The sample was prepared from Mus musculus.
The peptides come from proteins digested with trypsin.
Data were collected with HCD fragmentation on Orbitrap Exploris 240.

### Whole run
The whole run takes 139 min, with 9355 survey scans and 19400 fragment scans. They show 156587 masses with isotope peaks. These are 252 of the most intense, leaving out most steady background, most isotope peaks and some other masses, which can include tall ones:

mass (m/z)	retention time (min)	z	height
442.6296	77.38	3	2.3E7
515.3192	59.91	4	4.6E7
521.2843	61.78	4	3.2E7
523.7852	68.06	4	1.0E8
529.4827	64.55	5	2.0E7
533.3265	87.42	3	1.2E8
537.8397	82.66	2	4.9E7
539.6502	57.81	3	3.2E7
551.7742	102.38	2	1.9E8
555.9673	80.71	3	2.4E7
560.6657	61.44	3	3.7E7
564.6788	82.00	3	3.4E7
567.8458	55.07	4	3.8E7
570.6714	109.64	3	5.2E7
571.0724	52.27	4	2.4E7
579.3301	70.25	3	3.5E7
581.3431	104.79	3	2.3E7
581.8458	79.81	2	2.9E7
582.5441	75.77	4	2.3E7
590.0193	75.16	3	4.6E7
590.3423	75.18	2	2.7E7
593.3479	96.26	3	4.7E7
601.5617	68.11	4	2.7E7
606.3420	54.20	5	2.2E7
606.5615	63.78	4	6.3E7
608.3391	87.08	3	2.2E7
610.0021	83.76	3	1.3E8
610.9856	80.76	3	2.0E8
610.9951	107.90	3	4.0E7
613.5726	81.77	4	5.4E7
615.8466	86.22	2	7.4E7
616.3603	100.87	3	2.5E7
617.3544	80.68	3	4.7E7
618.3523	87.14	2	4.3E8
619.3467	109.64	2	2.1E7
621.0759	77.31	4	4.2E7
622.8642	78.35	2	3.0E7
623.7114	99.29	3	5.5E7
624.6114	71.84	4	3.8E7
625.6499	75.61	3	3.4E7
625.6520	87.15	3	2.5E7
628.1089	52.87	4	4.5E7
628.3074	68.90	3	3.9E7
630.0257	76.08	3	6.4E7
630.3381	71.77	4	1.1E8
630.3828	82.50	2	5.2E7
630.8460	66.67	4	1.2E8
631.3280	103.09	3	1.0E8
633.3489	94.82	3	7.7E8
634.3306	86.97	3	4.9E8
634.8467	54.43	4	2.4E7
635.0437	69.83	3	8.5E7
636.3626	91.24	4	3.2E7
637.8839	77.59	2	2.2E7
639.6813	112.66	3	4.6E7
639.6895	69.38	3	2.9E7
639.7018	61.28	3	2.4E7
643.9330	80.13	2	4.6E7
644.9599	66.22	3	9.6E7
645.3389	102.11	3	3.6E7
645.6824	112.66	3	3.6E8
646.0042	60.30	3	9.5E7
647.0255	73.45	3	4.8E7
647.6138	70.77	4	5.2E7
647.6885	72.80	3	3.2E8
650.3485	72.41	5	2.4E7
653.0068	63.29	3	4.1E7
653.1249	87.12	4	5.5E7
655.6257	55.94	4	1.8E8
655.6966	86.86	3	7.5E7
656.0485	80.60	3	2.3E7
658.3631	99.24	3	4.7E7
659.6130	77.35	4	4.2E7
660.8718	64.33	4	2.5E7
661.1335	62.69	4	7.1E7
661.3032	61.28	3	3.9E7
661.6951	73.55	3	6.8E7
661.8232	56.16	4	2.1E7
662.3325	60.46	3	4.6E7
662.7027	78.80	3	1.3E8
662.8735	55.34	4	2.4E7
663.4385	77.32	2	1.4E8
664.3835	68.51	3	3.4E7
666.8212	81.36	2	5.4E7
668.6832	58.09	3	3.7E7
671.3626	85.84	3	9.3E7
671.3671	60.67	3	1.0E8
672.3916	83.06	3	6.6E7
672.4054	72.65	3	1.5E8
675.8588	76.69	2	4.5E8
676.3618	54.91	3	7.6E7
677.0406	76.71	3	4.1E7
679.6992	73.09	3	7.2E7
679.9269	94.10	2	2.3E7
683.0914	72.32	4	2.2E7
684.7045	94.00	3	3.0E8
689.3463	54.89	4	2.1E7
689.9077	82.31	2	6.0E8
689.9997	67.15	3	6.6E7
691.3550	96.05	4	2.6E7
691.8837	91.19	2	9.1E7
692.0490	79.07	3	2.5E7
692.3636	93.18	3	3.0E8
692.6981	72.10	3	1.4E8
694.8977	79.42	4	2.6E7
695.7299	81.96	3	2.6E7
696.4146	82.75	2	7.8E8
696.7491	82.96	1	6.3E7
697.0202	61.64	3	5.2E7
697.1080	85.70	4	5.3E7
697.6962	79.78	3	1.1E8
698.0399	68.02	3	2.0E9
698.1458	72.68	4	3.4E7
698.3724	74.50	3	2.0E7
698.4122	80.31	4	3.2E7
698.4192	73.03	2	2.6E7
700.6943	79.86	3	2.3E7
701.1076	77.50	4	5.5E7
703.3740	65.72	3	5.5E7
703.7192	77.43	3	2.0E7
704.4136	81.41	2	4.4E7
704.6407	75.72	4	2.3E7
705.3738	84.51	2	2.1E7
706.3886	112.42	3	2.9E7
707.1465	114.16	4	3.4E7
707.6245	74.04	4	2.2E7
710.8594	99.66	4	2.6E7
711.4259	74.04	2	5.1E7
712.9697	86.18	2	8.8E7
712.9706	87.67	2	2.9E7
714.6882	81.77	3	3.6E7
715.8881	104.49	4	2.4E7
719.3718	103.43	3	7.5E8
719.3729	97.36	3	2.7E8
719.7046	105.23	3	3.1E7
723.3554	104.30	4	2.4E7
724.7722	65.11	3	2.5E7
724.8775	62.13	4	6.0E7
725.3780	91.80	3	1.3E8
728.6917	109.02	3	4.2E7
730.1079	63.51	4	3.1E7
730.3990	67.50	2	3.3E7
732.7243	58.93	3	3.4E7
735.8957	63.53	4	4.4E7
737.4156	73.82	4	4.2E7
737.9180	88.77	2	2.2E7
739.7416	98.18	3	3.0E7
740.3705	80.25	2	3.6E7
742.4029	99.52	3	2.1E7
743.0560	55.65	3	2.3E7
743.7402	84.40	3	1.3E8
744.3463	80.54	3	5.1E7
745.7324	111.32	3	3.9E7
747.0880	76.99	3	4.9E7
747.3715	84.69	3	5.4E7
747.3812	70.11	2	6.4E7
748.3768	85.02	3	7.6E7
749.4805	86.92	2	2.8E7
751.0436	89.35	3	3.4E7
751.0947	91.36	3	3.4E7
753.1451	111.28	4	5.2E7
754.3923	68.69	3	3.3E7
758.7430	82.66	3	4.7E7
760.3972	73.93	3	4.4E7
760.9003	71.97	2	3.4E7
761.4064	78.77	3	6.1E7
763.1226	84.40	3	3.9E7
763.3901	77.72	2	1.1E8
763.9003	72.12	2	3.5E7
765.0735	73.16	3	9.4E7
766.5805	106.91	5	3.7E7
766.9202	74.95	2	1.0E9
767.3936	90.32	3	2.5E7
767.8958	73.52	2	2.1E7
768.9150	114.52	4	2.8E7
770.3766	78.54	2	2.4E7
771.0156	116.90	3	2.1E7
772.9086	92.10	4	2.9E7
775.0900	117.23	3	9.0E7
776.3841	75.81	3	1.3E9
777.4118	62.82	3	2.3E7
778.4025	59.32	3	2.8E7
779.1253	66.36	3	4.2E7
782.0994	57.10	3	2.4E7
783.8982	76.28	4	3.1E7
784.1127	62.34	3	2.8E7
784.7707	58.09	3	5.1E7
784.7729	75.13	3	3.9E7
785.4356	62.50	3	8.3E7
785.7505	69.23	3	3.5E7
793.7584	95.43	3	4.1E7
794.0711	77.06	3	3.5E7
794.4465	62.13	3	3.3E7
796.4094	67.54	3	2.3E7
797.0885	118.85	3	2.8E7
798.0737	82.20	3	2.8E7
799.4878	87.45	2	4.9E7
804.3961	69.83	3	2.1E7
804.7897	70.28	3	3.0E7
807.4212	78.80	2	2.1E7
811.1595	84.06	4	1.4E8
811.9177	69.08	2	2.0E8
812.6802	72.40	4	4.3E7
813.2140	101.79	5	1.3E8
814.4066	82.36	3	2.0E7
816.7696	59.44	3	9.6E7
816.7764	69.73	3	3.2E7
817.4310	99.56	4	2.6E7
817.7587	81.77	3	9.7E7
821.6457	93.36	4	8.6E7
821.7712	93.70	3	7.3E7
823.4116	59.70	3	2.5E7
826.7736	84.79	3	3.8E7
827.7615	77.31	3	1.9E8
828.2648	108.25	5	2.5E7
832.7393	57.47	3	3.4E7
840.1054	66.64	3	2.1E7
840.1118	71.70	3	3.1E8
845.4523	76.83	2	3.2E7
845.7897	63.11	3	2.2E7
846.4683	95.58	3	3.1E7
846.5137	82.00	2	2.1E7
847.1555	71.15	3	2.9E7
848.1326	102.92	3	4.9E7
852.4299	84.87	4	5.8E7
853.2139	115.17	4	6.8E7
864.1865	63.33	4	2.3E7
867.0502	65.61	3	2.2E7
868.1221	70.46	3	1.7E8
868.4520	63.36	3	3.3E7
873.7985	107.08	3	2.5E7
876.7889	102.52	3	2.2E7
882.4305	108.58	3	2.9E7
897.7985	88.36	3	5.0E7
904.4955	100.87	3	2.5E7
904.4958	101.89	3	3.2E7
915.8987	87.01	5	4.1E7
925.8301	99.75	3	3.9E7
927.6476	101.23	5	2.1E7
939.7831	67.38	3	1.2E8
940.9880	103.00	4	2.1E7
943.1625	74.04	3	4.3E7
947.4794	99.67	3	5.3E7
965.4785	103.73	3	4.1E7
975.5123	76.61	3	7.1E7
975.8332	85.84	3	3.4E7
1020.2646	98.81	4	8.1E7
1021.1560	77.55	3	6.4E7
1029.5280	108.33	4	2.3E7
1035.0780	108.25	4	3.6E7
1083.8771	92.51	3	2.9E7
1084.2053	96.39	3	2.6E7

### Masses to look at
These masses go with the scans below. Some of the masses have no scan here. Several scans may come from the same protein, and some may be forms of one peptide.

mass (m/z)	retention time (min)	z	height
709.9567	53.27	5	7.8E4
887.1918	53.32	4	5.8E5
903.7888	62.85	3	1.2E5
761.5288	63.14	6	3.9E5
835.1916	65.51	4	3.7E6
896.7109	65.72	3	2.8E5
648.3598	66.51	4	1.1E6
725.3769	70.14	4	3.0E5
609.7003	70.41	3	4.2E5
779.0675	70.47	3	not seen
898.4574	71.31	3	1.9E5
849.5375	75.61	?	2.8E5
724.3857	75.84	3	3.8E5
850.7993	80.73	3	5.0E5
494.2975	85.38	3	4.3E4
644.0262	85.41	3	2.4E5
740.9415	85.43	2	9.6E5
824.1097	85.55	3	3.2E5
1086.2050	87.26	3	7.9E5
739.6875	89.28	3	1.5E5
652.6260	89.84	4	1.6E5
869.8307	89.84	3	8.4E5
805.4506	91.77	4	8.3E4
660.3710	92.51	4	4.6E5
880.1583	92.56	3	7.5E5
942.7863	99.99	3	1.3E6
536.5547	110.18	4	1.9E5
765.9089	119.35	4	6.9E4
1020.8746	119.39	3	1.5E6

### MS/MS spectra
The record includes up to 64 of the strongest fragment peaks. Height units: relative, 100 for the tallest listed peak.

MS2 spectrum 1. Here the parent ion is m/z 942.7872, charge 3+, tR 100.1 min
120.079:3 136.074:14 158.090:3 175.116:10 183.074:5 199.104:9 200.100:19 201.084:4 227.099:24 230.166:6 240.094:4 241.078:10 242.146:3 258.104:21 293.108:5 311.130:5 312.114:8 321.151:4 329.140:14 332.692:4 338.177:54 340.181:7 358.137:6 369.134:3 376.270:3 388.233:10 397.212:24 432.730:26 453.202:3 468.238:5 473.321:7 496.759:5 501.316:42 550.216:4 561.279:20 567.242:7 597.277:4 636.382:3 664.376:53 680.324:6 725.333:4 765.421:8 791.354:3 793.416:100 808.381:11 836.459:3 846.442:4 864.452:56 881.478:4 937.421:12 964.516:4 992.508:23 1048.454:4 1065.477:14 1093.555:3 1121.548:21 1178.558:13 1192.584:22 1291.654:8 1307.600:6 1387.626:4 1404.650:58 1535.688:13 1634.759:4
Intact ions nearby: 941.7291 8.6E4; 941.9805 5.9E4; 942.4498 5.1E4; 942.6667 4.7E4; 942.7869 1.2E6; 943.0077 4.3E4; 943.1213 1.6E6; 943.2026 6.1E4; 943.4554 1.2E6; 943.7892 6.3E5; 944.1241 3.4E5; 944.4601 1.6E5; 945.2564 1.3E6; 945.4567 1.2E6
Fragment assignments:
793.416 b5
1404.650 y11
864.452 b6
338.177 y2
664.376 b4
501.316 b3
227.099 internal PE
992.508 b7
1192.584 b9
258.104 internal QE
1121.548 b8
200.100 internal AQ
329.140 internal EAQ
136.074 Imm-Y
1065.477 y8
1178.558 y9
1535.688 y12
937.421 y7
808.381 y6
175.116 y1
388.233 b2
199.104 internal PE-CO
1291.654 b10
765.421 a5
567.242 y4
340.181 internal PEI
473.321 a3
358.137 internal MPE
680.324 y5
1307.600 y10
230.166 whole tag
468.238 internal PEIQ
311.130 internal EAQ-H2O
293.108 internal YE
183.074 internal EA-H2O
201.084 internal EA
725.333 internal PEIQEQ
1387.626 y11-NH3
1048.454 y8-NH3
597.277 internal PEIQE
846.442 b6-H2O
1634.759 y13
964.516 a7
240.094 internal QE-H2O
321.151 y2-NH3
550.216 y4-NH3
636.382 a4
453.202 y3
836.459 a6
242.146 internal IQ
791.354 y6-NH3
1093.555 a8
158.090 y1-NH3
Peptide matches:
- [+229.1629]-SALYEAQEAVMPEIQEQINDYR - firm
Protein: Rho guanine nucleotide exchange factor 11 (Arhgef11, Q68FM7)

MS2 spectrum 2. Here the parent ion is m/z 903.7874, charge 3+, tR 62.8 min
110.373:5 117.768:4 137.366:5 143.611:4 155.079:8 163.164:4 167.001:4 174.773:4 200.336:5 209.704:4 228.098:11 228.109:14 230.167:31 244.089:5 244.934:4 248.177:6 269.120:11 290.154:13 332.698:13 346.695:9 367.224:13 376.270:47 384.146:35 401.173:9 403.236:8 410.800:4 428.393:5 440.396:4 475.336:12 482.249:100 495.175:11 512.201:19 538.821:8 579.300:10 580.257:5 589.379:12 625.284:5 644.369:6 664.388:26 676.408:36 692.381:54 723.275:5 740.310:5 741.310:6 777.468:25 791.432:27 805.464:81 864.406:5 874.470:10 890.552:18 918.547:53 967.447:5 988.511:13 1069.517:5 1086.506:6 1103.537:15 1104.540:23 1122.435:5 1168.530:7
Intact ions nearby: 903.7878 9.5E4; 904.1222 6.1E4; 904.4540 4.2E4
Fragment assignments:
482.249 b2
805.464 b5
692.381 b4
918.547 b6
376.270 y1
676.408 y4
384.146 internal PGND
230.167 whole tag
791.432 y5
664.388 a4
777.468 a5
512.201 internal PGNDQ
890.552 a6
1103.537 y8-CH4SO
290.154 b3++
988.511 y7-CH4SO
367.224 b1
475.336 y2
589.379 y3
269.120 internal PGN
874.470 y6-CH4SO
579.300 b3
346.695 b4++
403.236 b5++
155.079 internal PG
244.089 internal DQ
625.284 internal PGNDQI
Peptide matches:
- [+229.1629]-HDPLLIPGNDQIDNM[+15.9949]DSNVK[+229.1629] - firm
Protein: Calcium-activated potassium channel subunit alpha-1 (Kcnma1, Q08460)

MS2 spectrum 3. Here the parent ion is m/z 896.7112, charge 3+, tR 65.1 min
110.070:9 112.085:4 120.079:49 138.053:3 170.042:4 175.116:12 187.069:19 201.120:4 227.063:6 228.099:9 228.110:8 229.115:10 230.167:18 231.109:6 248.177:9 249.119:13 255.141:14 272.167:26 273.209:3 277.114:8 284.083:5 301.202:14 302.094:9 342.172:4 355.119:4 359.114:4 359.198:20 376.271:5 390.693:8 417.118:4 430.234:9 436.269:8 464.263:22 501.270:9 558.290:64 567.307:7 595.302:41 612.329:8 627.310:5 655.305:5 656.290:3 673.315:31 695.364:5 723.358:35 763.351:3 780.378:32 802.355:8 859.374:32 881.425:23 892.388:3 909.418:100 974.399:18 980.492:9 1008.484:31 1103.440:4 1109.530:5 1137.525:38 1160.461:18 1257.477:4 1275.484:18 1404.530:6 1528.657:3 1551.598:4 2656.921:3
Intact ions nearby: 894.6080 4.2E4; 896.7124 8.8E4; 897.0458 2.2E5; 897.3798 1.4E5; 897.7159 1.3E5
Fragment assignments:
909.418 b6
558.290 y6
120.079 Imm-F
595.302 b3
1137.525 b8
723.358 b4
859.374 y9
780.378 b5
673.315 y7
1008.484 b7
272.167 y2
881.425 a6
464.263 b2
359.198 y3
187.069 internal GE
1160.461 y12
230.167 whole tag
974.399 y10
1275.484 y13
255.141 y2-NH3
301.202 b1
249.119 internal EF-CO
175.116 y1
229.115 internal EV
501.270 y5
430.234 y4
302.094 internal EDG
980.492 a7
277.114 internal EF
802.355 y8
436.269 a2
567.307 a3
1404.530 y14
695.364 a4
655.305 y7-H2O
284.083 internal EDG-H2O
1109.530 a8
1103.440 y11
359.114 internal GEN[+0.9840]G
417.118 internal DGEN[+0.9840]
1551.598 y15
112.085 Imm-R-NH3
342.172 y3-NH3
1257.477 y13-H2O
201.120 internal EV-CO
656.290 y7-NH3
273.209 a1
763.351 b5-NH3
1528.657 b11
892.388 b6-NH3
Peptide matches:
- [+229.1629]-AYMQGEVEFEDGEN[+0.9840]GEDGAASPR - firm
Protein: Inositol 1,4,5-trisphosphate-gated calcium channel ITPR1 (Itpr1, P11881)

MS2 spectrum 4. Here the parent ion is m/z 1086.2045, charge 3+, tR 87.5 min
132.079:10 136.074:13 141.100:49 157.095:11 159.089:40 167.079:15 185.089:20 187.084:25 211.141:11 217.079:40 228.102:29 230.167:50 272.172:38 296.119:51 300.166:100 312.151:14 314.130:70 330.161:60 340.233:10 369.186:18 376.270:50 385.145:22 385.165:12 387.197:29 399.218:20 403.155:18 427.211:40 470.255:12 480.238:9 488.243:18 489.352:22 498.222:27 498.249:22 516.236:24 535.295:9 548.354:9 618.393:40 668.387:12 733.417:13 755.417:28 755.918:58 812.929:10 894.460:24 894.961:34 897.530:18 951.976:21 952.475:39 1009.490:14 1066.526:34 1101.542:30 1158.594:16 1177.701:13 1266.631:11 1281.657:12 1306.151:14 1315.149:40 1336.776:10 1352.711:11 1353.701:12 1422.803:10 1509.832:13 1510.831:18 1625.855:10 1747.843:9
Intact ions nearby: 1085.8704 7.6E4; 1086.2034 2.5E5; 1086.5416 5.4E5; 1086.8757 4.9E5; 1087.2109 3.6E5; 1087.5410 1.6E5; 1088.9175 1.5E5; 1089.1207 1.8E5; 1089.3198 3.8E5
Fragment assignments:
300.166 b2
314.130 internal PSE
330.161 internal SEI
296.119 internal PSE-H2O
230.167 whole tag
376.270 y1
618.393 y3
427.211 internal SEIP
159.089 Imm-W
952.475 y13++ isotope
272.172 a2
894.961 y12++ isotope
1101.542 y16++
387.197 b3
755.417 y10++
498.222 b4-H2O
516.236 b4
894.460 y12++
489.352 y2
498.249 internal PSEIA
385.145 internal WSE-H2O
951.976 y13++
403.155 internal WSE
1510.831 y10 isotope
488.243 a4
369.186 b3-H2O
1009.490 y14++
312.151 internal SEI-H2O
1509.832 y10
733.417 y4
136.074 Imm-Y
1177.701 y6
668.387 y8++
812.929 y11++
1422.803 y9
Peptide matches:
- LWSEIPSEIAIDDYDSSGTSK[+229.1629]DEIK[+229.1629] - firm
Protein: Inositol 1,4,5-trisphosphate-gated calcium channel ITPR1 (Itpr1, P11881)

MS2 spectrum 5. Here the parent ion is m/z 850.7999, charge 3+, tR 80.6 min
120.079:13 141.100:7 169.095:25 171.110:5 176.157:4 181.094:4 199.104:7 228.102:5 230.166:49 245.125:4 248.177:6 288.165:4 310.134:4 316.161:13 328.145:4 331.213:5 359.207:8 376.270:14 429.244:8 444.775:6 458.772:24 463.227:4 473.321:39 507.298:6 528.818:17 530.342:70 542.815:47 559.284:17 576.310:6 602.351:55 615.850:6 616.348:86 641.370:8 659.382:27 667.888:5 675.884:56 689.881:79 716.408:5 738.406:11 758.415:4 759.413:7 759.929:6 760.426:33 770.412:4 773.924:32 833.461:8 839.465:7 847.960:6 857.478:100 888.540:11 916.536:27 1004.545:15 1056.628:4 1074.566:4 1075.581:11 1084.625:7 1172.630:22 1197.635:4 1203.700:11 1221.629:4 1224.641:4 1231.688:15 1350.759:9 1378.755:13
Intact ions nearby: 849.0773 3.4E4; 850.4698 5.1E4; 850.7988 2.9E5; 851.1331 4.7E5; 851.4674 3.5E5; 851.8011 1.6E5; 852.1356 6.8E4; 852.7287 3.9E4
Fragment assignments:
857.478 y6
616.348 b7++
689.881 b8++
530.342 y3
230.166 whole tag
542.815 b6++
473.321 y2
760.426 y5
773.924 b10++
916.536 b4
659.382 y4
169.095 internal PA
458.772 b4++
1172.630 y9
559.284 b3
1231.688 b7
1004.545 y7
376.270 y1
1378.755 b8
120.079 Imm-F
316.161 internal PAF
738.406 b9++
1203.700 a7
888.540 a4
1075.581 y8
1350.759 a8
359.207 b1
429.244 y6++
641.370 y4-H2O
839.465 y6-H2O
1084.625 b6
199.104 internal PT
141.100 internal PA-CO
507.298 b5++
331.213 a1
171.110 internal PT-CO
245.125 internal FP
1056.628 a6
310.134 internal PTE-H2O
181.094 internal PT-H2O
328.145 internal PTE
463.227 internal PAFF
Peptide matches:
- [+229.1629]-EAEK[+229.1629]PAFFPAFPTEGPK[+229.1629] - firm
Protein: Nuclear receptor corepressor 2 (Ncor2, Q9WU42)

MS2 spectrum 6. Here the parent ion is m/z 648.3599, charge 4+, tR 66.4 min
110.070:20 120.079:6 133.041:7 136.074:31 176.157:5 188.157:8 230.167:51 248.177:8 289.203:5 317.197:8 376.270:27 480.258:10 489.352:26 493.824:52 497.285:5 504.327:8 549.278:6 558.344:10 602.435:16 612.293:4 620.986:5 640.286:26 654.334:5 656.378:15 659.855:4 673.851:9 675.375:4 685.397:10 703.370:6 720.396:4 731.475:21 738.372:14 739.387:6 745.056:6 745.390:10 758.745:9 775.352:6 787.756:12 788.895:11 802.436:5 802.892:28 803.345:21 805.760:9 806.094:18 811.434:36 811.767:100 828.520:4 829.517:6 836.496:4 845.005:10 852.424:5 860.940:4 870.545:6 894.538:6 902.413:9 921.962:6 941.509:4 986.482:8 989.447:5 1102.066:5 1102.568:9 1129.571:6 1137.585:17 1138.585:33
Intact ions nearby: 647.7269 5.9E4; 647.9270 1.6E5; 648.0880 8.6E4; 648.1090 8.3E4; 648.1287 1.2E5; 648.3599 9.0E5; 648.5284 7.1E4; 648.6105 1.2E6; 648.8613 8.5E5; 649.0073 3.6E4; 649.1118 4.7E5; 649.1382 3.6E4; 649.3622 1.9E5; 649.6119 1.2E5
Fragment assignments:
493.824 y6++
230.167 whole tag
136.074 Imm-Y
802.892 b9++
376.270 y1
489.352 y2
640.286 b3
803.345 b4
731.475 y4
602.435 y3
738.372 b8++
480.258 b2
845.005 y10++
558.344 y7++
902.413 b5
673.851 b7++
758.745 y14+++
986.482 b12-NH3++
317.197 b1
133.041 Imm-C(cam)
870.545 y5-NH3
921.962 b11-NH3++
703.370 internal SK[+229.1629]EE
775.352 a4
894.538 y11++
289.203 a1
989.447 b6
852.424 b10++
612.293 a3
836.496 y10-NH3++
Peptide matches:
- [+229.1629]-SYC[+57.0215]YVSK[+229.1629]EEVREILK[+229.1629] - firm
Protein: Isopentenyl-diphosphate Delta-isomerase 1 (Idi1, P58044)

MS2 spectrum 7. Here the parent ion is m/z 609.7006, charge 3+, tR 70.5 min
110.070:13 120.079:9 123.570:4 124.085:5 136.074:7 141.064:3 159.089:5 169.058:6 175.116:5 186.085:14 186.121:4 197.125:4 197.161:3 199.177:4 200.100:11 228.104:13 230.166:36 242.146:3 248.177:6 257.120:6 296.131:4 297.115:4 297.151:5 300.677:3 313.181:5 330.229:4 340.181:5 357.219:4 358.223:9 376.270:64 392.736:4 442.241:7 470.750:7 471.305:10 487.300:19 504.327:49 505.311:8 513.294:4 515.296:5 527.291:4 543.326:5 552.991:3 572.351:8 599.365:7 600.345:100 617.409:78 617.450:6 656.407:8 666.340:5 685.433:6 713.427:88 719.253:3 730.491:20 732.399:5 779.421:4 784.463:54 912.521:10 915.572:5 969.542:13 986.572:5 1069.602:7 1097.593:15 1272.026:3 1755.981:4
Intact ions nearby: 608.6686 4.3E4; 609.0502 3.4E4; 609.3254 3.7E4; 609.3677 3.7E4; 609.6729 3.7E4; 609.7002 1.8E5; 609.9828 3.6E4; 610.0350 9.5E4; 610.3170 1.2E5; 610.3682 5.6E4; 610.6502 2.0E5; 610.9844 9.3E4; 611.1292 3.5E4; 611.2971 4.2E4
Fragment assignments:
600.345 b3
713.427 b4
617.409 y3
376.270 y1
784.463 b5
504.327 y2
230.166 whole tag
730.491 y4
487.300 y2-NH3
1097.593 b8
186.085 internal QG
969.542 b7
200.100 internal AQ
471.305 b2
912.521 b6
358.223 b1
572.351 a3
1069.602 a8
257.120 internal AQG
685.433 a4
915.572 y6
313.181 internal IAQ
330.229 a1
242.146 internal QI
Peptide matches:
- [+229.1629]-QLEIAQGQILQK[+229.1629] - firm
Protein: Macoilin (Maco1, Q7TQE6)

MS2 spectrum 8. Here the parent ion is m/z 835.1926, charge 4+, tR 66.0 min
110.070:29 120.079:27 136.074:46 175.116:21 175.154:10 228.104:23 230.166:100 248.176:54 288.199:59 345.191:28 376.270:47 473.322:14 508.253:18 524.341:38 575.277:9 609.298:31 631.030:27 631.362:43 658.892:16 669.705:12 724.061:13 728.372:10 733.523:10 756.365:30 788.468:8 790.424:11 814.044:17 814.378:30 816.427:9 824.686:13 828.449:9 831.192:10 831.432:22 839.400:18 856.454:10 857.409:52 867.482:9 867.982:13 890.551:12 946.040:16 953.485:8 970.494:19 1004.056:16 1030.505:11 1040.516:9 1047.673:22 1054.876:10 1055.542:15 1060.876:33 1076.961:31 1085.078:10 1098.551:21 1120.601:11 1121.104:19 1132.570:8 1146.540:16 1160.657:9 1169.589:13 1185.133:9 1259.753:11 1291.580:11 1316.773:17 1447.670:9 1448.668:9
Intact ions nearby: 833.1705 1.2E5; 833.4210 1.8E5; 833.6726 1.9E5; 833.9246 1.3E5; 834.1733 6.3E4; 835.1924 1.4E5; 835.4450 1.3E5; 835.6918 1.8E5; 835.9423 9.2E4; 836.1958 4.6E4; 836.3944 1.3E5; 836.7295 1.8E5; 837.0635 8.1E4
Fragment assignments:
230.166 whole tag
857.409 b5
376.270 y1
136.074 Imm-Y
631.362 y12+++ isotope
524.341 y6++
609.298 b3
756.365 b4
345.191 b1
120.079 Imm-F
631.030 y12+++
1047.673 y6
1098.551 b7
1121.104 y15++ isotope
970.494 b6
839.400 b5-H2O
508.253 b2
1316.773 y9
946.040 y12++
658.892 y9++
1169.589 b8
1120.601 y15++
1259.753 y8
728.372 a4
733.523 y2
1085.078 y14++
1448.668 b10 isotope
1447.670 b10
Peptide matches:
- [+229.1629]-DYTFTIQAYDC[+57.0215]GK[+229.1629]GPDGTGVK[+229.1629]K[+229.1629] - firm
Protein: Calsyntenin-1 (Clstn1, Q9EPL2)

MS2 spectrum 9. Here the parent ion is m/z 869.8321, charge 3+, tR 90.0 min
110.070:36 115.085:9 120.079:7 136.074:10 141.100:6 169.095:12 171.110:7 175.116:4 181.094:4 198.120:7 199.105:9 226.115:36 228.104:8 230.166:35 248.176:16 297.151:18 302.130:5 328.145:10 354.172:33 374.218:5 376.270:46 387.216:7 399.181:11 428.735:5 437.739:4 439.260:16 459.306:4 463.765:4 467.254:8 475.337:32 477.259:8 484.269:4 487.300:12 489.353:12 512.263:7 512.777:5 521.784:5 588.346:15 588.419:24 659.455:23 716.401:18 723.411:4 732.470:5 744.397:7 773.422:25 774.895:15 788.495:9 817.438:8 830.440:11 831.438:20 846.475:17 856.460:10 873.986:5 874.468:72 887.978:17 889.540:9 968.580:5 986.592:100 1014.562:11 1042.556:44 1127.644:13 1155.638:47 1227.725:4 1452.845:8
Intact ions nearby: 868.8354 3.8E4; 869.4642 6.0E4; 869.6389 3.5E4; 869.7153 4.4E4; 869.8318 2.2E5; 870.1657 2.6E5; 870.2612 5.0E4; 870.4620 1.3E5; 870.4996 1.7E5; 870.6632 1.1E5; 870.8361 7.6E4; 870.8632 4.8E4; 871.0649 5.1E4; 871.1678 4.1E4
Fragment assignments:
986.592 y7
874.468 b7
1155.638 b10
376.270 y1
1042.556 b9
226.115 internal PQ
230.166 whole tag
354.172 internal PQAG
475.337 y2
773.422 b6
588.419 y3
659.455 y4
297.151 internal PQA
716.401 b5
846.475 a7
588.346 b4
1127.644 a10
169.095 internal PA
487.300 b3
1014.562 a9
399.181 internal PTEA
856.460 b7-H2O
328.145 internal PTE
199.105 internal TP
889.540 y6
788.495 y5
1452.845 y12
467.254 internal PQAGI
171.110 internal GI
198.120 internal PQ-CO
512.263 internal PTEAL
141.100 internal PA-CO
968.580 y7-H2O
302.130 internal TEA
374.218 b2
1227.725 y10
459.306 a3
181.094 internal TP-H2O
Peptide matches:
- [+229.1629]-GSITQGTPALPQAGIPTEALVK[+229.1629] - firm
Protein: Nuclear receptor corepressor 1 (Ncor1, Q60974)

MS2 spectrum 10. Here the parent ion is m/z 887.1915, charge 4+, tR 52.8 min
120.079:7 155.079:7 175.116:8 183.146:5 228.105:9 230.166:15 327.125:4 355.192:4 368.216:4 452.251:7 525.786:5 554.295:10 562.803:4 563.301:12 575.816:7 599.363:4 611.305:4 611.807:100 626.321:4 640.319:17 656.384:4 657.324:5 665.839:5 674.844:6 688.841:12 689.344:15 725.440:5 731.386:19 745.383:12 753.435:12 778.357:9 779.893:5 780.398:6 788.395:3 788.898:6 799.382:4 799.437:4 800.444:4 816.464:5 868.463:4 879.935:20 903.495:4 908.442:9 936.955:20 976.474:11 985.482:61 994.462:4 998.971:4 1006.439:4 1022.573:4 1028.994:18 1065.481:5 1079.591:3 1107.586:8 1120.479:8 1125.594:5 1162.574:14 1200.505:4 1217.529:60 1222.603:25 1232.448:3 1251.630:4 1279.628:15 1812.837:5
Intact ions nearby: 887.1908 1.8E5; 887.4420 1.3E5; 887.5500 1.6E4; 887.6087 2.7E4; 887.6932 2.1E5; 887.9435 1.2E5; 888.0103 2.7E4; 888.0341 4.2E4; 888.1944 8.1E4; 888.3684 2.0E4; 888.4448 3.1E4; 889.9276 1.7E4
Fragment assignments:
611.807 b9++
985.482 y21++
1217.529 y15
1222.603 b9
936.955 y20++
879.935 y18++
1028.994 y22++
640.319 b10++
689.344 b11++ isotope
1279.628 b10
230.166 whole tag
1162.574 y25++
745.383 b12++
753.435 internal PGGPSK[+229.1629]
688.841 b11++
976.474 y21-H2O++
554.295 b8++
908.442 y19++
778.357 y8
1120.479 y14
1107.586 b8
175.116 y1
452.251 b6++
120.079 Imm-F
155.079 internal GP
780.398 b13-H2O++ isotope
788.898 b13++
779.893 b13-H2O++
525.786 b7++
816.464 b5
657.324 y21+++
1251.630 a10
903.495 b6
1200.505 y15-NH3
599.363 internal GPSK[+229.1629]
355.192 internal GPLS
799.437 b5-NH3
327.125 internal GN[+0.9840]GP
1006.439 y12
1079.591 a8
Peptide matches:
- [+229.1629]-RESLTSFGN[+0.9840]GPLSPGGPSK[+229.1629]PGGGGGGPGSSSTSR - good
Protein: Inositol 1,4,5-trisphosphate-gated calcium channel ITPR1 (Itpr1, P11881)

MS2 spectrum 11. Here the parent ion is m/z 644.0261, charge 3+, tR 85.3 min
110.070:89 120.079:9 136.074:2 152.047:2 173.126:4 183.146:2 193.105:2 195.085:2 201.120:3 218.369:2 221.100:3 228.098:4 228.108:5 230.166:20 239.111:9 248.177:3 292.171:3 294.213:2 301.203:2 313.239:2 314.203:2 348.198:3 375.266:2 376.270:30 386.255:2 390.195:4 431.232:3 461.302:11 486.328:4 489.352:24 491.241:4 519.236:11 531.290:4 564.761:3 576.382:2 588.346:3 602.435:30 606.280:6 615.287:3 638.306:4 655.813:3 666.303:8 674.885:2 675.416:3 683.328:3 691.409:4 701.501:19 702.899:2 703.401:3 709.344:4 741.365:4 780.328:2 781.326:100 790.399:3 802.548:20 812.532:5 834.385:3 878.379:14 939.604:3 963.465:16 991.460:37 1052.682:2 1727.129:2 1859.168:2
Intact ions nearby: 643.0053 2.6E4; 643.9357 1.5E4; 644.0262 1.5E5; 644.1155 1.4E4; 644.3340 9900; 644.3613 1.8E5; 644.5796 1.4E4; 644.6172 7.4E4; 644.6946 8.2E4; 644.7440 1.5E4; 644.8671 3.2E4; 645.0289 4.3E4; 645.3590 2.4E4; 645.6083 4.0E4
Fragment assignments:
781.326 b4
110.070 Imm-H
991.460 b6
376.270 y1
602.435 y3
489.352 y2
230.166 whole tag
802.548 y5
701.501 y4
963.465 a6
878.379 b5
461.302 y6-H2O++
519.236 b2
120.079 Imm-F
239.111 internal HT
666.303 b3
606.280 b8-H2O++
173.126 internal TV-CO
638.306 a3
491.241 a2
390.195 b1
201.120 internal TV
939.604 y6
564.761 b7++
221.100 internal HT-H2O
615.287 b8++
655.813 b9-H2O++
348.198 internal PLH
1052.682 y7
314.203 internal TVL
Peptide matches:
- [+229.1629]-C[+57.0215]EFDPLHTVLLK[+229.1629] - firm
Protein: Cordon-bleu protein-like 1 (Cobll1, Q3UMF0)

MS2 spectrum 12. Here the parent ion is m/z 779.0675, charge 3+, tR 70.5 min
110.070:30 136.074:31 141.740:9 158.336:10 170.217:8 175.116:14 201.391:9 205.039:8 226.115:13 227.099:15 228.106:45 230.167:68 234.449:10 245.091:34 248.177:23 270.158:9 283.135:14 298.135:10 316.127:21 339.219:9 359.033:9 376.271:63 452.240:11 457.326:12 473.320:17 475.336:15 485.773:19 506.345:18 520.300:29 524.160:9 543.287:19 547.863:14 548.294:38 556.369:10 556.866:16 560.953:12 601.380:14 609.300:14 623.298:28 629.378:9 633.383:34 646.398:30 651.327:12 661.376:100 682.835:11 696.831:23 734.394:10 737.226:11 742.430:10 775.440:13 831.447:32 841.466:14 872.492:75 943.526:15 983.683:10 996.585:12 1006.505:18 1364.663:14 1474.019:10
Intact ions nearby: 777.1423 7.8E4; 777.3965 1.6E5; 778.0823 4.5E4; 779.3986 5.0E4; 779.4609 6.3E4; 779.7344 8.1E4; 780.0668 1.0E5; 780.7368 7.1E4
Fragment assignments:
661.376 b5
872.492 y6
230.167 whole tag
376.271 y1
548.294 b4
633.383 a5
646.398 y4
520.300 a4
316.127 internal PM[+15.9949]A
1006.505 b8
943.526 y7
475.336 y2
841.466 b7-CH4SO
775.440 y5
457.326 y2-H2O
298.135 internal APE
629.378 y4-NH3
Peptide matches:
- [+229.1629]-GGGFLPM[+15.9949]TPM[+15.9949]AAAPEGNVK[+229.1629] - firm
Protein: Inositol 1,4,5-trisphosphate-gated calcium channel ITPR1 (Itpr1, P11881)

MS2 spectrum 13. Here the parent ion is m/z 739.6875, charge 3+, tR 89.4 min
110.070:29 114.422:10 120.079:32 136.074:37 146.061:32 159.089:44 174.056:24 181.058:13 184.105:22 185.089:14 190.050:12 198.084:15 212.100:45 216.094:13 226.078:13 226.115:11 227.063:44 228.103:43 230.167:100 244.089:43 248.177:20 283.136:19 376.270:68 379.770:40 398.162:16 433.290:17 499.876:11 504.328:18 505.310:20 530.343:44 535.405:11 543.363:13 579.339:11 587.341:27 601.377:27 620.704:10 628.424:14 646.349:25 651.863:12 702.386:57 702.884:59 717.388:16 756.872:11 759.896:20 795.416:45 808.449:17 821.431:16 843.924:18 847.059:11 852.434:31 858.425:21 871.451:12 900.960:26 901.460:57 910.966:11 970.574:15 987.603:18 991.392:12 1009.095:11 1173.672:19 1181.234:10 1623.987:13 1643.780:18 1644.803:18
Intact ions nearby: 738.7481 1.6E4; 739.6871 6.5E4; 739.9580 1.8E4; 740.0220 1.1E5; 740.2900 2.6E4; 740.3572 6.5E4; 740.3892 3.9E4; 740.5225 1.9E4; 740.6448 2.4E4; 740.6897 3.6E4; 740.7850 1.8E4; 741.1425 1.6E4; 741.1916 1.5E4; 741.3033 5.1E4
Fragment assignments:
230.167 whole tag
376.270 y1
702.884 y9++ isotope
702.386 y9++
795.416 y11++
159.089 Imm-W
379.770 y4++
146.061 a1
852.434 y12++
587.341 y7++
900.960 y13++
174.056 b1
759.896 y10++
283.136 internal PNA
1173.672 y7
987.603 y6
843.924 y12-NH3++
398.162 internal DPNA
970.574 y6-NH3
628.424 y3-NH3
651.863 y8++
Peptide matches:
- [+42.0106]-MQDPNADTEWNDILRK[+229.1629] - firm
Protein: Phosducin-like protein 3 (Pdcl3, Q8BVF2)

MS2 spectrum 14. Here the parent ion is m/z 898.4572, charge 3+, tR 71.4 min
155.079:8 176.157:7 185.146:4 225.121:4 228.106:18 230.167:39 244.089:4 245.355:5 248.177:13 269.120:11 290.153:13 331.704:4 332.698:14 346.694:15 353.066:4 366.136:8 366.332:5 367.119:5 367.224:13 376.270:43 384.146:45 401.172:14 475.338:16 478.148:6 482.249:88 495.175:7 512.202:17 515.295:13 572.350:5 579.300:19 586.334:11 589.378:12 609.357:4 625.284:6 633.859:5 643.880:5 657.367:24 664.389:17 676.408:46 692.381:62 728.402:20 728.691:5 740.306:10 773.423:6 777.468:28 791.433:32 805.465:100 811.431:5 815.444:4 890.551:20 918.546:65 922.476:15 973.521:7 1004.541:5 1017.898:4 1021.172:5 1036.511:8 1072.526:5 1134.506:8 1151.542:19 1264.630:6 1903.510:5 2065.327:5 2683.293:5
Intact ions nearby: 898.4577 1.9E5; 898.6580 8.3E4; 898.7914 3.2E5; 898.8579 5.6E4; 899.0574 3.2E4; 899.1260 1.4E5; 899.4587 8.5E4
Against scan 2, the neutral mass is about 15.99 Da lighter. Recurring here: that scan's b4++, b5, b6, y1, y2, y3, y4 and y5.
Fragment assignments:
805.465 b5
482.249 b2
918.546 b6
692.381 b4
676.408 y4
384.146 internal PGND
376.270 y1
230.167 whole tag
791.433 y5
777.468 a5
890.551 a6
579.300 b3
1151.542 y8
664.389 a4
512.202 internal PGNDQ
475.338 y2
922.476 y6
346.694 b4++
367.224 b1
290.153 b3++
589.378 y3
269.120 internal PGN
1036.511 y7
155.079 internal PG
1134.506 y8-NH3
1264.630 y9
773.423 y5-H2O
625.284 internal PGNDQI
572.350 y3-NH3
244.089 internal DQ
Peptide matches:
- [+229.1629]-HDPLLIPGNDQIDNMDSNVK[+229.1629] - firm
Protein: Calcium-activated potassium channel subunit alpha-1 (Kcnma1, Q08460)

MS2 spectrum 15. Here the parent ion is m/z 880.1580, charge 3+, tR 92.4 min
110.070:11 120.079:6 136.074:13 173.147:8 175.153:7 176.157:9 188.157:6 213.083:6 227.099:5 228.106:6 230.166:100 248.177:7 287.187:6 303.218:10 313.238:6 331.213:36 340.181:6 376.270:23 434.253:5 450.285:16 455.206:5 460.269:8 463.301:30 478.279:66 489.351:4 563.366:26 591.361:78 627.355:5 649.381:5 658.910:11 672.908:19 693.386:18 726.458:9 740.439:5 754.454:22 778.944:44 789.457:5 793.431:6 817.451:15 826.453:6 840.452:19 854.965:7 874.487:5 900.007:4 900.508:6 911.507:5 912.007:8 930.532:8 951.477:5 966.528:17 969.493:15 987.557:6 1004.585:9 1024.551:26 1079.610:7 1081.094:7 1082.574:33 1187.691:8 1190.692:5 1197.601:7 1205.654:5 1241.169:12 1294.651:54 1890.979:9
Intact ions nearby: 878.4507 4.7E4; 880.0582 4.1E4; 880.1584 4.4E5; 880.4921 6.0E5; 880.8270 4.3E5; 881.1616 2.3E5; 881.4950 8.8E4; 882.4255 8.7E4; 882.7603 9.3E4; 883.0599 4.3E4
Fragment assignments:
230.166 whole tag
591.361 b3
478.279 b2
1294.651 y9
778.944 b10++
331.213 b1
1082.574 y7
463.301 y2
1024.551 y14++
563.366 a3
376.270 y1
754.454 internal PELGK[+229.1629]
840.452 y5
672.908 b8++
693.386 y4
450.285 a2
969.493 y6
817.451 b5
303.218 a1
912.007 y12++ isotope
460.269 b2-H2O
930.532 b6
1081.094 y15++
854.965 y11++
1197.601 y8
340.181 internal LPE
987.557 b7
213.083 internal PD
120.079 Imm-F
826.453 y10++
900.508 b12++ isotope
627.355 internal GK[+229.1629]PD
911.507 y12++
874.487 parent-NH3+++
227.099 internal PE
789.457 a5
951.477 y6-H2O
455.206 internal PDIE
900.007 b12++
Peptide matches:
- [+229.1629]-TFLPELGK[+229.1629]PDIEFTESK[+229.1629] - firm
Protein: Nuclear receptor corepressor 2 (Ncor2, Q9WU42)

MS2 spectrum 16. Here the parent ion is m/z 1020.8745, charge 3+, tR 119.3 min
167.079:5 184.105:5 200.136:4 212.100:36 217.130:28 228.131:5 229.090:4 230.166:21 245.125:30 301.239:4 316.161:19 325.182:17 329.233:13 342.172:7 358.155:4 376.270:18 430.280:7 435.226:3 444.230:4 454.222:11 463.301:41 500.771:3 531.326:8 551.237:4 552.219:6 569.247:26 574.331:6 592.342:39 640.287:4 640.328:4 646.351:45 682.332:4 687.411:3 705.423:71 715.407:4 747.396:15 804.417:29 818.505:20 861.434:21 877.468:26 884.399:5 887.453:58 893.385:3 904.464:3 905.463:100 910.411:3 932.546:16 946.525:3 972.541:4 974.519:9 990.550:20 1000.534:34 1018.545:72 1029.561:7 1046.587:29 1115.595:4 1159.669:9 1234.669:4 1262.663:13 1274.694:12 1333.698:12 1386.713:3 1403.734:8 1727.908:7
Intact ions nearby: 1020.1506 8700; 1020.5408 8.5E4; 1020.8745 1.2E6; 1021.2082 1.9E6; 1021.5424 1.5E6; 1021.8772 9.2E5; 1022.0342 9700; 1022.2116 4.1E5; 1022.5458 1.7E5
Fragment assignments:
905.463 b7
1018.545 b8
705.423 y4
887.453 b7-H2O
646.351 b4
463.301 y2
592.342 y3
212.100 internal PN
1000.534 b8-H2O
245.125 internal PF
804.417 b6
1046.587 y7
217.130 internal PF-CO
569.247 internal PNLED
877.468 a7
230.166 whole tag
990.550 a8
818.505 y5
316.161 internal PFA
376.270 y1
325.182 internal PNL
932.546 y6
747.396 b5
1262.663 b10
329.233 b1
1333.698 b11
1274.694 y9
454.222 internal PNLE
1159.669 y8
1403.734 y10
531.326 b3
430.280 b2
1727.908 y13
342.172 internal INN
1029.561 y7-NH3
574.331 y3-H2O
228.131 internal NL
184.105 internal PN-CO
229.090 internal NN
358.155 internal LED
1234.669 a10
682.332 internal PNLEDI
200.136 internal NL-CO
1115.595 b9
301.239 a1
1386.713 y10-NH3
687.411 y4-H2O
Peptide matches:
- [+229.1629]-VTTDTGTIPFAPNLEDINNILESK[+229.1629] - firm
Protein: Cordon-bleu protein-like 1 (Cobll1, Q3UMF0)

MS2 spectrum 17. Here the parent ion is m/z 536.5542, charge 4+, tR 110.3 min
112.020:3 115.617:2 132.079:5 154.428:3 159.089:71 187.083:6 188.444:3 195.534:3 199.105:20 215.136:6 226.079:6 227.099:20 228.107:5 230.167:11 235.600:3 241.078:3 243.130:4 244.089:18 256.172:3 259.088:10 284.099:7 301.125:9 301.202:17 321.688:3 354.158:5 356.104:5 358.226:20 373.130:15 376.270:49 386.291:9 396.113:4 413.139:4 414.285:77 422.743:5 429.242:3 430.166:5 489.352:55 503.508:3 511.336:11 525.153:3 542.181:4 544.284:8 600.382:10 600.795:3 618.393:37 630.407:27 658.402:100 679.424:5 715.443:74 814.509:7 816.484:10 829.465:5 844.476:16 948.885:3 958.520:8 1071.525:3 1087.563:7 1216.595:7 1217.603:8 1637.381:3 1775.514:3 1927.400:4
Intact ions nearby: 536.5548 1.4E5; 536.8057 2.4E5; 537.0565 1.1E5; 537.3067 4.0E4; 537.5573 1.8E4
Fragment assignments:
715.443 b4
376.270 y1
358.226 b4++
844.476 b5
816.484 a5
422.743 b5++
Peptide matches:
- [+229.1629]-LRESERVTVETHTK[+229.1629] - tentative
Protein: Titin (Ttn, A2ASS6), if the peptide is right

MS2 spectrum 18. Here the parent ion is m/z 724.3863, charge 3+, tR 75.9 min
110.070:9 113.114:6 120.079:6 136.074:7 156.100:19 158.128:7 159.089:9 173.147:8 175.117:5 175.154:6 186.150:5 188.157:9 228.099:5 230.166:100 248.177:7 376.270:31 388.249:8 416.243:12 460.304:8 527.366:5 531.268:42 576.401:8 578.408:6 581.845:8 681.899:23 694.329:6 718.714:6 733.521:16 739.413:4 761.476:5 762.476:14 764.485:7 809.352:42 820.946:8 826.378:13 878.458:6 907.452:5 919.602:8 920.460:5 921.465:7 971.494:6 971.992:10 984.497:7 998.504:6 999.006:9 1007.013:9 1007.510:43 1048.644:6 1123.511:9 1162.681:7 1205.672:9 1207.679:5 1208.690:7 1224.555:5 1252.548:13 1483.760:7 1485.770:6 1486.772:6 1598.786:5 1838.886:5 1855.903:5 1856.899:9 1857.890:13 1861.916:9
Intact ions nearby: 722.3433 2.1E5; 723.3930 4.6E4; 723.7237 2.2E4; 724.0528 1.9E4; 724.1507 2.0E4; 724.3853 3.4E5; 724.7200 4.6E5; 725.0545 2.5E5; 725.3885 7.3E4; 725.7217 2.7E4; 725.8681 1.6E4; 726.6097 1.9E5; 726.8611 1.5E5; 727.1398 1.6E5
Fragment assignments: no ion series assigned
Peptide matches: unknown

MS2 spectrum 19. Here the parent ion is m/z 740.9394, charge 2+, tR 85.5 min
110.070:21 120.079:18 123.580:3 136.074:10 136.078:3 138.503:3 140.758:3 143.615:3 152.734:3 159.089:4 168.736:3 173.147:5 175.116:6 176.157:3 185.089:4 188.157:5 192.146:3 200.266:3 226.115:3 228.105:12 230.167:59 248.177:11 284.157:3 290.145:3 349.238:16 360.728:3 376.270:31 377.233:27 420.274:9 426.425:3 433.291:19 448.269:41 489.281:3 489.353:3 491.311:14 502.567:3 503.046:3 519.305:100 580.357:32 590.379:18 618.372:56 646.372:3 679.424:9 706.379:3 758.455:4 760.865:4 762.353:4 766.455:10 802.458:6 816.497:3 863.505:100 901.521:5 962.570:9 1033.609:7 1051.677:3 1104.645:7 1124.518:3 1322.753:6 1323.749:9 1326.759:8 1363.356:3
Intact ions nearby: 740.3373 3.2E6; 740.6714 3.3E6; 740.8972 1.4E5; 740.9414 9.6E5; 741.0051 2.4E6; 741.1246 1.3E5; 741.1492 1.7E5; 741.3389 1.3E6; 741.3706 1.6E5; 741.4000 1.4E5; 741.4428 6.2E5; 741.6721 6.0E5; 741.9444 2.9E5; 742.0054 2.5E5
Fragment assignments:
863.505 y6
519.305 b3
230.167 whole tag
618.372 b4
448.269 b2
580.357 y3
376.270 y1
377.233 b1
433.291 y2
120.079 Imm-F
590.379 a4
349.238 a1
491.311 a3
766.455 y5
420.274 a2
962.570 y7
679.424 y4
1104.645 y9
1033.609 y8
802.458 b6
901.521 b7
185.089 internal PS
284.157 internal VPS
Peptide matches:
- [+229.1629]-FAAVPSVFGK[+229.1629] - firm
Protein: Teneurin-1 (Tenm1, Q9WTS4)

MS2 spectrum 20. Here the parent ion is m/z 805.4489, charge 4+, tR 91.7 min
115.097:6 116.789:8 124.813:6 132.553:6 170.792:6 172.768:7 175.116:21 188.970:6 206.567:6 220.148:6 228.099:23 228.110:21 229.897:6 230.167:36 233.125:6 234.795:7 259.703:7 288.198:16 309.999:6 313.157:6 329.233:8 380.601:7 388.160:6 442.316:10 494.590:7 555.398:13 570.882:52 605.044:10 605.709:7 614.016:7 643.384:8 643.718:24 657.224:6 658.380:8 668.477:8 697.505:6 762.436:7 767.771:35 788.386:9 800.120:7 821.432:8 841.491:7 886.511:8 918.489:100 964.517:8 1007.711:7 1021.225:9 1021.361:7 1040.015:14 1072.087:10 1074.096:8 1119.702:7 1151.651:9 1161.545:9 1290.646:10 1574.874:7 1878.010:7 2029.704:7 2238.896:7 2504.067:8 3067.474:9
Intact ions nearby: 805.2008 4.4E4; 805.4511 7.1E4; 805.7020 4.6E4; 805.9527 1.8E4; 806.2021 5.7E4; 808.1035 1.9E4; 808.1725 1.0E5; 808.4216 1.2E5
Fragment assignments:
918.489 y7
570.882 b6++
230.167 whole tag
643.718 b11+++ isotope
175.116 y1
288.198 y2
555.398 b3
605.044 b10+++
1290.646 y11
442.316 b2
821.432 y6
643.384 b11+++
658.380 y5
668.477 b4
329.233 b1
697.505 internal LLLK[+229.1629]
Peptide matches:
- [+229.1629]-VLLLK[+229.1629]DAK[+229.1629]EDDSGLDPYIQELR isolated at M+1 - good
Protein: Uroporphyrinogen-III synthase (Uros, P51163)

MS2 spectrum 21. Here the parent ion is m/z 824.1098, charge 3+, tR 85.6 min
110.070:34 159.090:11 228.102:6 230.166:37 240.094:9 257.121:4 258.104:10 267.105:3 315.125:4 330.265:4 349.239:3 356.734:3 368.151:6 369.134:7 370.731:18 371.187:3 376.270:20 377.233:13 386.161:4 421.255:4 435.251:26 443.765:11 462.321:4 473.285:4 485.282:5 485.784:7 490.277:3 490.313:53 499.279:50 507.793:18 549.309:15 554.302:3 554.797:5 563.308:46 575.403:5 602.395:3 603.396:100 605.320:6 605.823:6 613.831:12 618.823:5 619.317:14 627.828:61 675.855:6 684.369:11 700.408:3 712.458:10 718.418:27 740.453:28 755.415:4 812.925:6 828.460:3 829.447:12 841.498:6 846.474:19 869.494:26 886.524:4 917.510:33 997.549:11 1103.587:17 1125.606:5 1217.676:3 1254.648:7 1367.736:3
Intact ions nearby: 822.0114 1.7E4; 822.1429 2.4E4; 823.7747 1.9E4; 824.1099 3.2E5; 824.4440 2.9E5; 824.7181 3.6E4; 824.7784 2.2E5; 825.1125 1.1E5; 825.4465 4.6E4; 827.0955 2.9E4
Fragment assignments:
603.396 b3
627.828 b8++
490.313 b2
499.279 b6++
563.308 b7++
230.166 whole tag
110.070 Imm-H
917.510 y6
740.453 b4
718.418 y4
869.494 b5
435.251 b5++
376.270 y1
846.474 y5
370.731 b4++
1103.587 y7
619.317 b8-NH3++
377.233 b1
829.447 y5-NH3
997.549 b6
159.090 Imm-W
684.369 b9++
258.104 internal EQ
712.458 a4
240.094 internal EQ-H2O
1254.648 b8
841.498 a5
812.925 b11++
368.151 internal EQQ-H2O
675.855 b9-NH3++
618.823 b8-H2O++
575.403 a3
554.797 b7-NH3++
1125.606 b7
386.161 internal EQQ
257.121 internal QQ
473.285 y2-NH3
462.321 a2
315.125 internal AQD
267.105 internal HE
1367.736 b9
828.460 y5-H2O
554.302 b7-H2O++
349.239 a1
700.408 y4-H2O
490.277 b6-H2O++
371.187 internal QEL
Peptide matches:
- [+229.1629]-FLLHEQQELWAQDLNK[+229.1629] - firm
Protein: 1-phosphatidylinositol 4,5-bisphosphate phosphodiesterase gamma-2 (Plcg2, Q8CIH5)

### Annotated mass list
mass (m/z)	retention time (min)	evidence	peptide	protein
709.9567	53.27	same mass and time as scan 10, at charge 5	[+229.1629]-RESLTSFGN[+0.9840]GPLSPGGPSK[+229.1629]PGGGGGGPGSSSTSR	Itpr1
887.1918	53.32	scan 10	[+229.1629]-RESLTSFGN[+0.9840]GPLSPGGPSK[+229.1629]PGGGGGGPGSSSTSR	Itpr1
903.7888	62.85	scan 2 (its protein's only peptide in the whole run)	[+229.1629]-HDPLLIPGNDQIDNM[+15.9949]DSNVK[+229.1629]	Kcnma1 (rests on one peptide)
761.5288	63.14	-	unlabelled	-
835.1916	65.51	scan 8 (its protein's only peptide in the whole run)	[+229.1629]-DYTFTIQAYDC[+57.0215]GK[+229.1629]GPDGTGVK[+229.1629]K[+229.1629]	Clstn1 (rests on one peptide)
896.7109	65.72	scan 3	[+229.1629]-AYMQGEVEFEDGEN[+0.9840]GEDGAASPR	Itpr1
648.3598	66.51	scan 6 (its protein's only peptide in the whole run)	[+229.1629]-SYC[+57.0215]YVSK[+229.1629]EEVREILK[+229.1629]	Idi1 (rests on one peptide)
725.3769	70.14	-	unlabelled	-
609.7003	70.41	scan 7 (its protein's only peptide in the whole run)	[+229.1629]-QLEIAQGQILQK[+229.1629]	Maco1 (rests on one peptide)
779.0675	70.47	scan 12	[+229.1629]-GGGFLPM[+15.9949]TPM[+15.9949]AAAPEGNVK[+229.1629]	Itpr1
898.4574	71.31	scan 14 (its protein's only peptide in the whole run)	[+229.1629]-HDPLLIPGNDQIDNMDSNVK[+229.1629]	Kcnma1 (rests on one peptide)
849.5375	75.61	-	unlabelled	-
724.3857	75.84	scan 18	unlabelled	-
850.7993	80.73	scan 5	[+229.1629]-EAEK[+229.1629]PAFFPAFPTEGPK[+229.1629]	Ncor2
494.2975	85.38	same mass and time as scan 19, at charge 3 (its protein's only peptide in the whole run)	[+229.1629]-FAAVPSVFGK[+229.1629]	Tenm1 (rests on one peptide)
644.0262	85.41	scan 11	[+229.1629]-C[+57.0215]EFDPLHTVLLK[+229.1629]	Cobll1
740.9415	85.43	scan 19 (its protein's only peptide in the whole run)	[+229.1629]-FAAVPSVFGK[+229.1629]	Tenm1 (rests on one peptide)
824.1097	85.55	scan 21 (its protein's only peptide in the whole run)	[+229.1629]-FLLHEQQELWAQDLNK[+229.1629]	Plcg2 (rests on one peptide)
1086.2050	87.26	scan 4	LWSEIPSEIAIDDYDSSGTSK[+229.1629]DEIK[+229.1629]	Itpr1
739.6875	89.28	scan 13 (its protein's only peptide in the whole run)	[+42.0106]-MQDPNADTEWNDILRK[+229.1629]	Pdcl3 (rests on one peptide)
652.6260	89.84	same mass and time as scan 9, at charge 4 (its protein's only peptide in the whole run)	[+229.1629]-GSITQGTPALPQAGIPTEALVK[+229.1629]	Ncor1 (rests on one peptide)
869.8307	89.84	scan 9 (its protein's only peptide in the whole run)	[+229.1629]-GSITQGTPALPQAGIPTEALVK[+229.1629]	Ncor1 (rests on one peptide)
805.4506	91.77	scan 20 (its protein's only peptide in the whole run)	[+229.1629]-VLLLK[+229.1629]DAK[+229.1629]EDDSGLDPYIQELR isolated at M+1	Uros (rests on one peptide)
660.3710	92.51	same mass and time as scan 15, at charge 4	[+229.1629]-TFLPELGK[+229.1629]PDIEFTESK[+229.1629]	Ncor2
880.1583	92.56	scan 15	[+229.1629]-TFLPELGK[+229.1629]PDIEFTESK[+229.1629]	Ncor2
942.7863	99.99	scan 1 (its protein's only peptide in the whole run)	[+229.1629]-SALYEAQEAVMPEIQEQINDYR	Arhgef11 (rests on one peptide)
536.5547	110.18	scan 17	[+229.1629]-LRESERVTVETHTK[+229.1629] (uncertain)	Ttn, if the peptide is right
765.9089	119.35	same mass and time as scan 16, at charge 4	[+229.1629]-VTTDTGTIPFAPNLEDINNILESK[+229.1629]	Cobll1
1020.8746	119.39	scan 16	[+229.1629]-VTTDTGTIPFAPNLEDINNILESK[+229.1629]	Cobll1

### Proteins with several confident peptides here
- Scans 3, 4, 10 and 12: 4 peptides of Inositol 1,4,5-trisphosphate-gated calcium channel ITPR1 (Itpr1, P11881). These scans cover residues 806-830, 938-956, 1753-1786 and 2127-2149 of its 2749 residues.
- Scans 5 and 15: 2 peptides of Nuclear receptor corepressor 2 (Ncor2, Q9WU42). These scans cover residues 90-106 and 1031-1047 of its 2472 residues.
- Scans 11 and 16: 2 peptides of Cordon-bleu protein-like 1 (Cobll1, Q3UMF0). These scans cover residues 224-235 and 911-934 of its 1273 residues.